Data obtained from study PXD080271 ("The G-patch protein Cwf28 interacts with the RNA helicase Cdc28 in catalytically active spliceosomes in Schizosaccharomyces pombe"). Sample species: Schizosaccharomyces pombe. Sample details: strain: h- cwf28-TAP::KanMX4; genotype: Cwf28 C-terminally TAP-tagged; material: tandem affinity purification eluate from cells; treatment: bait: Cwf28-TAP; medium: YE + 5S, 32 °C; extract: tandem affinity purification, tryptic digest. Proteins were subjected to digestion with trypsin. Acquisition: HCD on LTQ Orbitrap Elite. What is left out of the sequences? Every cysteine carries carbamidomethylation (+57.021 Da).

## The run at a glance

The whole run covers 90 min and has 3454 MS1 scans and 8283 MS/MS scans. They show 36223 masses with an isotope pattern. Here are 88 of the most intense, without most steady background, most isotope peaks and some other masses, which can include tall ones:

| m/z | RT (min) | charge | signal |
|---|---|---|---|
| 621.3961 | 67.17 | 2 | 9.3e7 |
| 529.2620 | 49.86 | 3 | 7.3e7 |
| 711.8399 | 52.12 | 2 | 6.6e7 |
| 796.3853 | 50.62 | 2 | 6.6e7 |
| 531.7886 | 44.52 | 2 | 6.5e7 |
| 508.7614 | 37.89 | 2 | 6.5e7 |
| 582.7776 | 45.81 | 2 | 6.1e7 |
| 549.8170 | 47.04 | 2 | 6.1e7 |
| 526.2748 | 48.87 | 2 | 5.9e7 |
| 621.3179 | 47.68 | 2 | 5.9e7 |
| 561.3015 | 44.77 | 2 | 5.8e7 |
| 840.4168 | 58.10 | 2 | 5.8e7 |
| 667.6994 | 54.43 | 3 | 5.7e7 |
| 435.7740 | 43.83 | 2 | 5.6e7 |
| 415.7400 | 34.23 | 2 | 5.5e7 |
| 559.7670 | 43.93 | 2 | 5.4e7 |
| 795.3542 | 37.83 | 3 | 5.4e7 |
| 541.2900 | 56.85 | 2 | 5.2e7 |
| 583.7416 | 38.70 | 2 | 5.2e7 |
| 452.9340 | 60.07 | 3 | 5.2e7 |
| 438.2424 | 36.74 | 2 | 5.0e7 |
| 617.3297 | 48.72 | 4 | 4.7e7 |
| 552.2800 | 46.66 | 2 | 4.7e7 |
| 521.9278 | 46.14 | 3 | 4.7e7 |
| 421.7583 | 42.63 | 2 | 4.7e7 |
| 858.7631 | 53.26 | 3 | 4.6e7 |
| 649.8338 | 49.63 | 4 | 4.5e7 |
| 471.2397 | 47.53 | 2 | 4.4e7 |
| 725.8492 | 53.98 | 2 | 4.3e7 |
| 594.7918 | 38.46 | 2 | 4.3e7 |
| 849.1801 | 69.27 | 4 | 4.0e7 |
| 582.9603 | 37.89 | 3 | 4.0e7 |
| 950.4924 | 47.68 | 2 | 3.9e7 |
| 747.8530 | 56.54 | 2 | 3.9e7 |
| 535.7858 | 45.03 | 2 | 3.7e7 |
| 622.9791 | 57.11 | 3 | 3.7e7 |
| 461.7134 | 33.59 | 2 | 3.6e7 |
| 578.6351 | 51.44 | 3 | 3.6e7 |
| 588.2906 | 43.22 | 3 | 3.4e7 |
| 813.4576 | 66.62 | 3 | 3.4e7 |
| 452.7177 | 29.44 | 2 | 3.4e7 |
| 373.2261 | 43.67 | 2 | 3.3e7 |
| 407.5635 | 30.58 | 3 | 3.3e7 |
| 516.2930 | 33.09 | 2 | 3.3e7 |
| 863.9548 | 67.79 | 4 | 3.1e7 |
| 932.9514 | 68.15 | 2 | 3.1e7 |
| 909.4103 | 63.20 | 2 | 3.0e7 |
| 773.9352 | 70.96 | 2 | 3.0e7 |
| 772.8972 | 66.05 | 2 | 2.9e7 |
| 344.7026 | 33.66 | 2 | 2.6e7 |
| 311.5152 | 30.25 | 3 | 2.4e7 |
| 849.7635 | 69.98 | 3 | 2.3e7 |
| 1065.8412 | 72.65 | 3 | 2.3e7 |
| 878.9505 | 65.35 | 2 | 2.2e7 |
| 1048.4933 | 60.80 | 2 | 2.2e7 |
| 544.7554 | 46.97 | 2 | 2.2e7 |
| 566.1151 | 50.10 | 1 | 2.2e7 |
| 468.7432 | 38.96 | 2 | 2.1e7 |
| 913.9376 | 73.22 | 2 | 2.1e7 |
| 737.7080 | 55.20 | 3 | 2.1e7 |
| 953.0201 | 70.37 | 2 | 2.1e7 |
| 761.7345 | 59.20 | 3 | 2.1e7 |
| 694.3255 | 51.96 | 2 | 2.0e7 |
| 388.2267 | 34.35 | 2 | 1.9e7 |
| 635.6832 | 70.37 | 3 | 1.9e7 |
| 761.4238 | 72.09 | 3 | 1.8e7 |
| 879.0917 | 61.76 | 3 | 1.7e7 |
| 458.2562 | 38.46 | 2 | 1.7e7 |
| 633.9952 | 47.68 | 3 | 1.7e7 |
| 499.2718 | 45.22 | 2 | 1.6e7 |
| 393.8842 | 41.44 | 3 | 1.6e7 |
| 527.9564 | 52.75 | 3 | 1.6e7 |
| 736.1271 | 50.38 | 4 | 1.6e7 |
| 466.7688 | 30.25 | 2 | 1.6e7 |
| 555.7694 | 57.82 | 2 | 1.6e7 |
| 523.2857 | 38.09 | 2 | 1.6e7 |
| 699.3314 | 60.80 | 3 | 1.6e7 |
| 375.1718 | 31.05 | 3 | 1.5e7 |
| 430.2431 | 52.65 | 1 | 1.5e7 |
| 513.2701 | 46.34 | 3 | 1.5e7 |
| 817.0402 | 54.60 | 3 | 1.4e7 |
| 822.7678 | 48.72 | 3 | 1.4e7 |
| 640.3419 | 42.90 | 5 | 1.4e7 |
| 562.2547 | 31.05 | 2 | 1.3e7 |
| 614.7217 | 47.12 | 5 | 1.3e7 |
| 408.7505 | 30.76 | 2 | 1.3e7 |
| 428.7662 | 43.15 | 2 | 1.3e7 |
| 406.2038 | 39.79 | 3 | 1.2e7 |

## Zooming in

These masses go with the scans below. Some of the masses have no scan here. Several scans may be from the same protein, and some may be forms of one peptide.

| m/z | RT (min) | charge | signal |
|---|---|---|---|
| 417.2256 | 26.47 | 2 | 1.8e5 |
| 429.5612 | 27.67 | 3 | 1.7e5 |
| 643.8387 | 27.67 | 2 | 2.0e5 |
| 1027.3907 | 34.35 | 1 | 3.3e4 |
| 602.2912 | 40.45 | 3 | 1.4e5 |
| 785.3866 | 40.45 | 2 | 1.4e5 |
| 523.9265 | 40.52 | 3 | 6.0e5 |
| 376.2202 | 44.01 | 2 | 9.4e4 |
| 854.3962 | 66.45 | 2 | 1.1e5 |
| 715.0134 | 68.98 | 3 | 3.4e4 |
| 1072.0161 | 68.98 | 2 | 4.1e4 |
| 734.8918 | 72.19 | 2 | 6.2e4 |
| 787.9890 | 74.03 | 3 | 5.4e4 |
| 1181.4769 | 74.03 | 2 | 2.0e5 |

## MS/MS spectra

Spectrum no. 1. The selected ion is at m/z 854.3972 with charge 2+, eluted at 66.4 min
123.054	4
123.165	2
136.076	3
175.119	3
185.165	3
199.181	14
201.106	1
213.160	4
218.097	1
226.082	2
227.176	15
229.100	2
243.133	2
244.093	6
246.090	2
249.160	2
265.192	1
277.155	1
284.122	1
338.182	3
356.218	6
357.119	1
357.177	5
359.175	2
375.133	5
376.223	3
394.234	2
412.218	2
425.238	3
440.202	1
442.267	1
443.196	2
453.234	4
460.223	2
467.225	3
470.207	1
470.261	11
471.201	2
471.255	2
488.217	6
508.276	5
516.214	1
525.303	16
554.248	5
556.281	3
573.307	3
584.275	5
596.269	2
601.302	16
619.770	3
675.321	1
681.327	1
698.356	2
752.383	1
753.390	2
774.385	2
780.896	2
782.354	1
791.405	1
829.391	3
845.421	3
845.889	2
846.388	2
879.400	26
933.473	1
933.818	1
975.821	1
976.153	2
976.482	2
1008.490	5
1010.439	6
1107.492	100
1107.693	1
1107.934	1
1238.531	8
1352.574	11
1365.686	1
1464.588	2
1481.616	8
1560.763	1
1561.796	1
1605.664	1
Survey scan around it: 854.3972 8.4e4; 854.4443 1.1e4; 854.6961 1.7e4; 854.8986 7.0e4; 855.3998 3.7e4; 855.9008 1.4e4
Top hit: LLENMPMPWEEYR
Probability: 99%
Source protein: Pre-mRNA-splicing factor spp42 (spp42, O14187)
Peak labels: immonium Y = 136.076, y1 = 175.119, a2 = 199.181, int. MP-CO = 201.106, int. NM-CO = 218.097, int. EN-H2O = 226.082, b2 = 227.176, int. MP = 229.100, int. LE = 243.133, int. EN = 244.093, int. NM = 246.090, y2 = 338.182, b3 = 356.218, int. LEN = 357.177, int. ENM = 375.133, y6++ = 440.202, a4 = 442.267, b4-NH3 = 453.234, y3 = 467.225, b4 = 470.261, int. LENM = 488.217, y8++ = 554.248, a5 = 573.307, b5-NH3 = 584.275, y4 = 596.269, b5 = 601.302, y9++ = 619.770, b6-NH3 = 681.327, b6 = 698.356, y5 = 782.354, b7 = 829.391, prec-NH3++ = 845.889, prec-NH3++ 13C = 846.388, y6 = 879.400, y7 = 1010.439, y8 = 1107.492, y9 = 1238.531, y10 = 1352.574, y11-NH3 = 1464.588, y11 = 1481.616

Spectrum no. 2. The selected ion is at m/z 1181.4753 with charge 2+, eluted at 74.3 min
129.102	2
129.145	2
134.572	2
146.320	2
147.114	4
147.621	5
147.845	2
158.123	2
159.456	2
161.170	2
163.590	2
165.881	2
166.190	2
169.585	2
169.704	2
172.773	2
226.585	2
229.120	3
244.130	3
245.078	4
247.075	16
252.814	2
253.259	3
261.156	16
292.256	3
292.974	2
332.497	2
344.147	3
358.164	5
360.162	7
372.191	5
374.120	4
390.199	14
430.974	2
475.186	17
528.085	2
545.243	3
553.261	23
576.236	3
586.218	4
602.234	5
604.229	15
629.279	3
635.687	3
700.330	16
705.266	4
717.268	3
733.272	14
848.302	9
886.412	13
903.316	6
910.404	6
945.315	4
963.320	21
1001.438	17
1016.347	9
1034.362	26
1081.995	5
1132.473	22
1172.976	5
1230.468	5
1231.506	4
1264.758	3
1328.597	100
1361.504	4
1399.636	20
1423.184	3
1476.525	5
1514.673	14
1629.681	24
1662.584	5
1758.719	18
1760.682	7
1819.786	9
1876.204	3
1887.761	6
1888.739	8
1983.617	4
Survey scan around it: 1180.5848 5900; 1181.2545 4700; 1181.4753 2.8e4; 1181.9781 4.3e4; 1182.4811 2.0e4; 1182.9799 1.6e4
Top hit: MDLDEEDDAPVMDWFYENK
Probability: 99%
Source protein: Pre-mRNA-splicing factor spp42 (spp42, O14187)
Peak labels: y1-H2O = 129.102, y1 = 147.114, int. DL = 229.120, y2-NH3 = 244.130, int. DE = 245.078, b2 = 247.075, y2 = 261.156, int. DLD = 344.147, b3 = 360.162, y3-H2O = 372.191, int. DEE = 374.120, y3 = 390.199, b4 = 475.186, y4 = 553.261, a5 = 576.236, b5-H2O = 586.218, b5 = 604.229, int. PVMDW = 629.279, y5 = 700.330, b6 = 733.272, b7 = 848.302, y6 = 886.412, b8-H2O = 945.315, b8 = 963.320, y7 = 1001.438, b9-H2O = 1016.347, b9 = 1034.362, y8 = 1132.473, prec-NH3++ = 1172.976, b11 = 1230.468, y10 = 1328.597, b12 = 1361.504, y11 = 1399.636, y12 = 1514.673, y13 = 1629.681, y14 = 1758.719, y15 = 1887.761

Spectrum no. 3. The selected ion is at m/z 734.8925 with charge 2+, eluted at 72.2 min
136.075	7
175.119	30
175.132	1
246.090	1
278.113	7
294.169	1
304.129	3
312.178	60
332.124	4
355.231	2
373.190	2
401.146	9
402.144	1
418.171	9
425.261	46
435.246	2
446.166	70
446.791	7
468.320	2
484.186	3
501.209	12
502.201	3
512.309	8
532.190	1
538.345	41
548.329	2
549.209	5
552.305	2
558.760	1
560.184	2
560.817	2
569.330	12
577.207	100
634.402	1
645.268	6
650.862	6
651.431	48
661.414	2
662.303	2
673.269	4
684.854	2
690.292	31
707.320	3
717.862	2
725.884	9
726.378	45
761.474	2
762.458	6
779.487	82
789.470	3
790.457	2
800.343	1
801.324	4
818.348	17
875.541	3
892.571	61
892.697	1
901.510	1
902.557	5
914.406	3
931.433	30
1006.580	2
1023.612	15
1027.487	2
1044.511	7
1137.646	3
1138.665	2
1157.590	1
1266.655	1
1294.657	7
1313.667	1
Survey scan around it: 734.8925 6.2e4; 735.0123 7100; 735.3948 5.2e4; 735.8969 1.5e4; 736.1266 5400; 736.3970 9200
Top hit: [Gln->pyro-Glu]-QGYNMLQLLIHR
Probability: 99%
Source protein: Pre-mRNA-splicing factor spp42 (spp42, O14187)
Peak labels: immonium Y = 136.075, y1 = 175.119, int. NM = 246.090, int. YN = 278.113, y2-H2O = 294.169, a3 = 304.129, y2 = 312.178, b3 = 332.124, int. LQL = 355.231, int. MLQ = 373.190, a4 = 418.171, y3 = 425.261, b4 = 446.166, y7++ = 446.791, int. LQLL = 468.320, y8++ = 512.309, y4 = 538.345, a5 = 549.209, b5-NH3 = 560.184, y9-NH3++ = 560.817, y9++ = 569.330, b5 = 577.207, y5-NH3 = 634.402, y10++ = 650.862, y5 = 651.431, b6-NH3 = 673.269, b6 = 690.292, prec-H2O++ = 725.884, prec-NH3++ = 726.378, y6-NH3 = 762.458, y6 = 779.487, b7-H2O = 800.343, b7-NH3 = 801.324, b7 = 818.348, y7-NH3 = 875.541, y7 = 892.571, b8-NH3 = 914.406, b8 = 931.433, y8-NH3 = 1006.580, y8 = 1023.612, b9-NH3 = 1027.487, b9 = 1044.511, y9 = 1137.646, b10 = 1157.590, b11 = 1294.657

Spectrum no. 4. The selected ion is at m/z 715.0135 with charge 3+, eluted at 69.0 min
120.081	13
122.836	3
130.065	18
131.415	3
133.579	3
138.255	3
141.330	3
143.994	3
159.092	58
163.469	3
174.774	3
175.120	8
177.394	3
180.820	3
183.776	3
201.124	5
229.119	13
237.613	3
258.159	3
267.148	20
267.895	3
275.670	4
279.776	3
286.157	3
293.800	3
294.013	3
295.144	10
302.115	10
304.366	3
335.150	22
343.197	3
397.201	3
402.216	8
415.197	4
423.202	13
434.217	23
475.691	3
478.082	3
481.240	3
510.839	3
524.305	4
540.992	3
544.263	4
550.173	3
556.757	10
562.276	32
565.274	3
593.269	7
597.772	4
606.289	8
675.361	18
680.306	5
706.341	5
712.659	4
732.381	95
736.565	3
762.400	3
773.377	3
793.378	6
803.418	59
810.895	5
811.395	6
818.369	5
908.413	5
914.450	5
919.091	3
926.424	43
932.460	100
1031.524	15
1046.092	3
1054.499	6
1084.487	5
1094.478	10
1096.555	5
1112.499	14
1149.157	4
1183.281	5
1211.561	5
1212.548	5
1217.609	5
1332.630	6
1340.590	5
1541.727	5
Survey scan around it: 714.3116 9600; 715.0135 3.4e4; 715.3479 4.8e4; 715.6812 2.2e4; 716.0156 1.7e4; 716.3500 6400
Top hit: FFQSTSIDWVEAGLQVCR
Probability: 99%
Source protein: Pre-mRNA-splicing factor spp42 (spp42, O14187)
Peak labels: immonium F = 120.081, immonium W = 159.092, y1 = 175.120, int. SI = 201.124, int. ID = 229.119, int. WV-CO = 258.159, a2 = 267.148, int. WV = 286.157, b2 = 295.144, int. DW = 302.115, y2 = 335.150, y7++ = 402.216, int. IDW = 415.197, b3 = 423.202, y3 = 434.217, y4-H2O = 544.263, y4 = 562.276, b5-H2O = 593.269, y5 = 675.361, b6-H2O = 680.306, y6 = 732.381, b7-H2O = 793.378, y7 = 803.418, b7 = 811.395, b8-H2O = 908.413, y8-H2O = 914.450, b8 = 926.424, y8 = 932.460, y9 = 1031.524, b9 = 1112.499, b10 = 1211.561, y10 = 1217.609, y11 = 1332.630

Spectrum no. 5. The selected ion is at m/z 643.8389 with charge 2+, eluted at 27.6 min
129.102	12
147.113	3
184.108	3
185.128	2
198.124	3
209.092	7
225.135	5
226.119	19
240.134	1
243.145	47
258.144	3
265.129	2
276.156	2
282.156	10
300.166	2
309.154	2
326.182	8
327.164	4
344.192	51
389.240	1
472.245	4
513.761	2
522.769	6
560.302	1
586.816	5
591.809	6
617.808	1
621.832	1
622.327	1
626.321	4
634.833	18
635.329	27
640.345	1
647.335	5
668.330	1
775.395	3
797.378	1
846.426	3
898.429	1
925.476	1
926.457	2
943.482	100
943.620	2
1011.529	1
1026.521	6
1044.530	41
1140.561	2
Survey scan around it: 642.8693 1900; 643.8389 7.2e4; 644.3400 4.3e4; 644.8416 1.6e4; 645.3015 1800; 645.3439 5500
Top hit: NKTPAQSGNLEK
Probability: 99%
Source protein: Pre-mRNA-splicing factor spp42 (spp42, O14187)
Peak labels: y1-H2O = 129.102, y1 = 147.113, b2-H2O = 225.135, b2-NH3 = 226.119, b2 = 243.145, y2-H2O = 258.144, y2 = 276.156, b3-H2O = 326.182, b3-NH3 = 327.164, b3 = 344.192, y3 = 389.240, y9++ = 472.245, y10-H2O++ = 513.761, y10++ = 522.769, y5 = 560.302, y11++ = 586.816, b6-H2O = 622.327, prec-H2O++ = 634.833, prec-NH3++ = 635.329, b6 = 640.345, y6 = 647.335, y7 = 775.395, y8 = 846.426, b9 = 898.429, y9-H2O = 925.476, y9-NH3 = 926.457, y9 = 943.482, b10 = 1011.529, y10-H2O = 1026.521, y10 = 1044.530, b11 = 1140.561

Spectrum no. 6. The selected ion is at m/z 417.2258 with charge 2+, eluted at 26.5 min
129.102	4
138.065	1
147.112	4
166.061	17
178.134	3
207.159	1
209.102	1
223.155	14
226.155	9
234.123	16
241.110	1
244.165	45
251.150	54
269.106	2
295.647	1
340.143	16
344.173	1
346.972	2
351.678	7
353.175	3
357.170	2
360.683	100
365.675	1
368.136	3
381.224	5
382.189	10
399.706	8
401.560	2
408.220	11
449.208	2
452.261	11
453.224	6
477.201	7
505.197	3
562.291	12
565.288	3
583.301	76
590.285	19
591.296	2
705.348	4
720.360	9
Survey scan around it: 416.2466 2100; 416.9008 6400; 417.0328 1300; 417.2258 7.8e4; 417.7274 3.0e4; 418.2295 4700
Top hit: LHMAHPK
Probability: 99%
Source protein: Pre-mRNA-splicing factor spp42 (spp42, O14187)
Peak labels: y1-H2O = 129.102, y1 = 147.112, int. AH = 209.102, a2 = 223.155, y2-H2O = 226.155, int. HM-CO = 241.110, y2 = 244.165, b2 = 251.150, int. HM = 269.106, b5++ = 295.647, int. HMA = 340.143, b6++ = 344.173, y6++ = 360.683, y3 = 381.224, b3 = 382.189, prec-H2O++ = 408.220, y4 = 452.261, b4 = 453.224, int. HMAH = 477.201, a5 = 562.291, y5 = 583.301, b5 = 590.285, y6 = 720.360

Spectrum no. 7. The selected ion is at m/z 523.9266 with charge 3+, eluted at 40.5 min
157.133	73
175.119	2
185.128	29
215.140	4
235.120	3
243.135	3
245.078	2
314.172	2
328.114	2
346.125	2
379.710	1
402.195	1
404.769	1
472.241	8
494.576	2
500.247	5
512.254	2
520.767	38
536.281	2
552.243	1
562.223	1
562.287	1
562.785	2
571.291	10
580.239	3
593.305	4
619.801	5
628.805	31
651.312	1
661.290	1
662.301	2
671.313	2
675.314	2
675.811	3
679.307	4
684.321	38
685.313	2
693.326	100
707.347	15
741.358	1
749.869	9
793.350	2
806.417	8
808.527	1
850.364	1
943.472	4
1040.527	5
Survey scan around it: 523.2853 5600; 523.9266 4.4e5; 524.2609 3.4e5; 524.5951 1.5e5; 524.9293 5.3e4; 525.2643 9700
Top hit: ALEDTPHVNGPTYR
Probability: 99%
Source protein: Pre-mRNA-splicing factor spp42 (spp42, O14187)
Peak labels: a2 = 157.133, y1 = 175.119, b2 = 185.128, int. LE-CO = 215.140, int. PH = 235.120, int. LE = 243.135, int. ED = 245.078, b3 = 314.172, int. EDT-H2O = 328.114, int. EDT = 346.125, y8++ = 472.241, y13+++ = 500.247, y9-NH3++ = 512.254, y9++ = 520.767, y4 = 536.281, y10-H2O++ = 562.287, y10-H2O++ 13C = 562.785, y10++ = 571.291, y5 = 593.305, y11-H2O++ = 619.801, y11++ = 628.805, y12-H2O++ = 684.321, y12++ = 693.326, y6 = 707.347, y13-NH3++ = 741.358, y13++ = 749.869, y7 = 806.417, y8 = 943.472, y9 = 1040.527

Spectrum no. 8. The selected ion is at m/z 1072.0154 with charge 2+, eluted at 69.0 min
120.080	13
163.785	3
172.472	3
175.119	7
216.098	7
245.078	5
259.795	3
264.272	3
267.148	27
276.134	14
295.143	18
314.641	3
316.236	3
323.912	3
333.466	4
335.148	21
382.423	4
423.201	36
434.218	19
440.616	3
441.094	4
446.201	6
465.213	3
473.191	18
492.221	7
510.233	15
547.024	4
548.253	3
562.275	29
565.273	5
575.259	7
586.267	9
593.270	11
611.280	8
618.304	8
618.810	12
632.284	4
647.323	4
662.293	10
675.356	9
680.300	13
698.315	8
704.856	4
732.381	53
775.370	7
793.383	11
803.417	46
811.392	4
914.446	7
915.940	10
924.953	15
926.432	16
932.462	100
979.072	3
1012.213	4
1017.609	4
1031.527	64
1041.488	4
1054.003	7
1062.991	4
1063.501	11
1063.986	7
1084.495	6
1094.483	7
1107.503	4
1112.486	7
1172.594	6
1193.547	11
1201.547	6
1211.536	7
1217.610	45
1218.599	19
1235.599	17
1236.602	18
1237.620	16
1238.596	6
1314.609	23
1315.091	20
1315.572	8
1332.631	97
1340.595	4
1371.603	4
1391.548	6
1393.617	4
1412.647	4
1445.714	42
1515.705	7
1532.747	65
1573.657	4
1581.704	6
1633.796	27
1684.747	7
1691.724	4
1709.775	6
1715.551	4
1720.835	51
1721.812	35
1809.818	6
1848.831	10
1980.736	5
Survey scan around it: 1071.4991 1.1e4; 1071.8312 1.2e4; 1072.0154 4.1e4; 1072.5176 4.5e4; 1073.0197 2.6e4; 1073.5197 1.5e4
The same neutral mass as scan 4, at another charge and at about the same time. Shared peaks include that scan's y4, y5, y6, y7, y8, y9, y10 and y11.
Top hit: FFQSTSIDWVEAGLQVCR
Probability: 99%
Source protein: Pre-mRNA-splicing factor spp42 (spp42, O14187)
Peak labels: immonium F = 120.080, y1 = 175.119, int. QS = 216.098, a2 = 267.148, int. FQ = 276.134, b2 = 295.143, y2 = 335.148, b3 = 423.201, y3 = 434.218, b4-H2O = 492.221, b4 = 510.233, y4 = 562.275, b5-H2O = 593.270, b5 = 611.280, y5 = 675.356, b6-H2O = 680.300, b6 = 698.315, y6 = 732.381, b7-H2O = 793.383, y7 = 803.417, b7 = 811.392, y8-H2O = 914.446, y16-H2O++ = 915.940, y16++ = 924.953, b8 = 926.432, y8 = 932.462, y9 = 1031.527, prec-NH3++ = 1063.501, b9-H2O = 1094.483, b10-H2O = 1193.547, y10 = 1217.610, y11-H2O = 1314.609, y11 = 1332.631, b11 = 1340.595, y12 = 1445.714, y13-NH3 = 1515.705, y13 = 1532.747, y14 = 1633.796, y15 = 1720.835

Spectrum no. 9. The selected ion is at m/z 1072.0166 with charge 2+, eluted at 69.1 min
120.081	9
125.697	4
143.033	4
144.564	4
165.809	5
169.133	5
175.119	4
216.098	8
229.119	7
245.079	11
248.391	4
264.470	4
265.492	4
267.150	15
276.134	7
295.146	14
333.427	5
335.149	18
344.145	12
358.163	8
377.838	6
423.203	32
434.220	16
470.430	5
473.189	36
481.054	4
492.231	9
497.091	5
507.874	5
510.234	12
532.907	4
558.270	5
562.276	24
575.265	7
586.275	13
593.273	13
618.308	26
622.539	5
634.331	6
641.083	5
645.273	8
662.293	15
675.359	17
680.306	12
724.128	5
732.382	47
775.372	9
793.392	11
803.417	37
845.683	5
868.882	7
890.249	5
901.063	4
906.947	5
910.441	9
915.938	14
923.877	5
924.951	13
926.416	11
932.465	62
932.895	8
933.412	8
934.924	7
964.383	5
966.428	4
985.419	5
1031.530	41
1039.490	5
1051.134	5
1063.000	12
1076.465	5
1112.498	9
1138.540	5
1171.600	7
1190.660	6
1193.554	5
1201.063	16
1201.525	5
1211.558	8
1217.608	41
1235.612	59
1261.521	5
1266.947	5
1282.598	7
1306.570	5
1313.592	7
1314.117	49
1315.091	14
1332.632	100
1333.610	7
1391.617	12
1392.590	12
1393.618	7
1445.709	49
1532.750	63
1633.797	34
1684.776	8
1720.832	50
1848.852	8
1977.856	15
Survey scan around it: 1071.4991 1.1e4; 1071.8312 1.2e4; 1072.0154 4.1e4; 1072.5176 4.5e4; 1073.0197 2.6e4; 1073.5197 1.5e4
The same neutral mass as scan 4, in a different charge state and at about the same time. The peaks in common include scan 4's y4, y5, y6, y7, y8, y9, y10 and y11.
Top hit: FFQSTSIDWVEAGLQVCR
Probability: 99%
Source protein: Pre-mRNA-splicing factor spp42 (spp42, O14187)
Peak labels: immonium F = 120.081, y1 = 175.119, int. QS = 216.098, int. ID = 229.119, a2 = 267.150, int. FQ = 276.134, b2 = 295.146, y2 = 335.149, b3 = 423.203, y3 = 434.220, b4 = 510.234, y4 = 562.276, b5-H2O = 593.273, y5 = 675.359, b6-H2O = 680.306, y6 = 732.382, b7-H2O = 793.392, y7 = 803.417, y16-H2O++ = 915.938, y16++ = 924.951, b8 = 926.416, y8 = 932.465, y9 = 1031.530, b9 = 1112.498, b10-H2O = 1193.554, y10 = 1217.608, y11 = 1332.632, y12 = 1445.709, y13 = 1532.750, y14 = 1633.797, y15 = 1720.832

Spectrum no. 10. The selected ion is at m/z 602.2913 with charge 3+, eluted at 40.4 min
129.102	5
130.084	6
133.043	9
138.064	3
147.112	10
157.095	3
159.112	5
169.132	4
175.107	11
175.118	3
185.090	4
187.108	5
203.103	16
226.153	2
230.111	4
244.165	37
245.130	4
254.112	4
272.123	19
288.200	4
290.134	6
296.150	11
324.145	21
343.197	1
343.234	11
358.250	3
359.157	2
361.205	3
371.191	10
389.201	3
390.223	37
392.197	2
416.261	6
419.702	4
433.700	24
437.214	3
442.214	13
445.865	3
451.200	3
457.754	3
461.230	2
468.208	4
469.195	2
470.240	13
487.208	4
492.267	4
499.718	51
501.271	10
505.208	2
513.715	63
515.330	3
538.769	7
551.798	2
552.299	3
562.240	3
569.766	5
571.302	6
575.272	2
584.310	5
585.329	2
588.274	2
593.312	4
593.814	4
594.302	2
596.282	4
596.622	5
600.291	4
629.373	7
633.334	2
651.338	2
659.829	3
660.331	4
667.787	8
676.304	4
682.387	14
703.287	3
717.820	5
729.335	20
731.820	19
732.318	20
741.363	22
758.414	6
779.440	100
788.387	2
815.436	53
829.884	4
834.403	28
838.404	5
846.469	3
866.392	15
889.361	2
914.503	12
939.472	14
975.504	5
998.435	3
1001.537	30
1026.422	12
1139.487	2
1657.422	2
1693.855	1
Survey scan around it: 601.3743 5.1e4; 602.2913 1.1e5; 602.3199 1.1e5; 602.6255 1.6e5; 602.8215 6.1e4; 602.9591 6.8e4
Top hit: HWYLEHCPPNQPVK
Probability: 80%
Other contenders: HWYLEHCPPNQVPK (20%)
Two adjacent residues could be the other way round.
Source protein: Pre-mRNA-splicing factor spp42 (spp42, O14187), if the peptide is right
Peak labels (best match): y1-H2O = 129.102, y1-NH3 = 130.084, immonium C(cam) = 133.043, y1 = 147.112, a2 = 296.150, b2 = 324.145, y3 = 343.234, y7++ = 390.223, b6++ = 433.700, int. PPNQ = 437.214, b3-H2O = 469.195, y8++ = 470.240, b3 = 487.208, b7++ = 513.715, y9++ = 538.769, b8++ = 562.240, y5 = 585.329, prec-H2O+++ = 596.282, prec-H2O+++ 13C = 596.622, b4 = 600.291, int. PPNQPV = 633.334, y11++ = 659.829, y11++ 13C = 660.331, b10++ = 667.787, y6 = 682.387, b5 = 729.335, b11++ = 731.820, b11++ 13C = 732.318, y12++ = 741.363, y7 = 779.440, b13++ = 829.884, y13++ = 834.403, a6 = 838.404, b6 = 866.392, y8 = 939.472, a7 = 998.435, b7 = 1026.422

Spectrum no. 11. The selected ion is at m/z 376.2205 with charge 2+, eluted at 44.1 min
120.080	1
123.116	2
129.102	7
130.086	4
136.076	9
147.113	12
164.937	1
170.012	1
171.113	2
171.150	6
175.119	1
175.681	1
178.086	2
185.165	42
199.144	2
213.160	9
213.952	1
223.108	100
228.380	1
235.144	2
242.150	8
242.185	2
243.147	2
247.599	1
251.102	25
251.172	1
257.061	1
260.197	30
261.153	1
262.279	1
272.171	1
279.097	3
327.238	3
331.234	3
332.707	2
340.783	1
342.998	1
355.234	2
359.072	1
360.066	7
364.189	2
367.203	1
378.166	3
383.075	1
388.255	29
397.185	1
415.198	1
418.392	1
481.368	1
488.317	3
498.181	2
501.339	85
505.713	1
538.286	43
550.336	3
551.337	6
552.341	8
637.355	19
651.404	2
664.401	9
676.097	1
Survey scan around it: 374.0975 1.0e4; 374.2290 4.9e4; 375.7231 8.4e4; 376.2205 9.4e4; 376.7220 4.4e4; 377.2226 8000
Top hit: SYLGALK
Probability: 99%
Source protein: Pre-mRNA-splicing factor spp42 (spp42, O14187)
Peak labels: y1-H2O = 129.102, y1-NH3 = 130.086, immonium Y = 136.076, y1 = 147.113, int. LG = 171.113, a2 = 223.108, int. LGA = 242.150, y2-H2O = 242.185, b2 = 251.102, y5++ = 251.172, y2 = 260.197, y3 = 331.234, y6++ = 332.707, int. LGAL = 355.234, b3 = 364.189, y4 = 388.255, y5 = 501.339, y6 = 664.401

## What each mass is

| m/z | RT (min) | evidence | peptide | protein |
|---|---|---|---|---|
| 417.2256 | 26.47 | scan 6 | LHMAHPK | spp42 |
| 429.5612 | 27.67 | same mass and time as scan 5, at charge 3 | NKTPAQSGNLEK | spp42 |
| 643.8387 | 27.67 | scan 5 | NKTPAQSGNLEK | spp42 |
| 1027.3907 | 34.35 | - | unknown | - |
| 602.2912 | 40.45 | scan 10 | HWYLEHCPPNQPVK (uncertain) | spp42, if the peptide is right |
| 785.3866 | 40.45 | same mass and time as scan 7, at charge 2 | ALEDTPHVNGPTYR | spp42 |
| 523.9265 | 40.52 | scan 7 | ALEDTPHVNGPTYR | spp42 |
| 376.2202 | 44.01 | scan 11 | SYLGALK | spp42 |
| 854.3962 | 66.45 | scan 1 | LLENMPMPWEEYR | spp42 |
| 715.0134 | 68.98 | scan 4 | FFQSTSIDWVEAGLQVCR | spp42 |
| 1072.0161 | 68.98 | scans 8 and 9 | FFQSTSIDWVEAGLQVCR | spp42 |
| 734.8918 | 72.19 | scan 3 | [Gln->pyro-Glu]-QGYNMLQLLIHR | spp42 |
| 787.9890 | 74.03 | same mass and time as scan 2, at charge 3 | MDLDEEDDAPVMDWFYENK | spp42 |
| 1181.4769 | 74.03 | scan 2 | MDLDEEDDAPVMDWFYENK | spp42 |

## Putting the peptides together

- Scans 1, 2, 3, 4, 5, 6, 7, 8, 9 and 11: 8 peptides of Pre-mRNA-splicing factor spp42 (spp42, O14187). These scans cover residues 38-49, 108-114, 123-135, 213-245, 482-488 and 504-533 of its 2363 residues. Scan 10 may belong here too.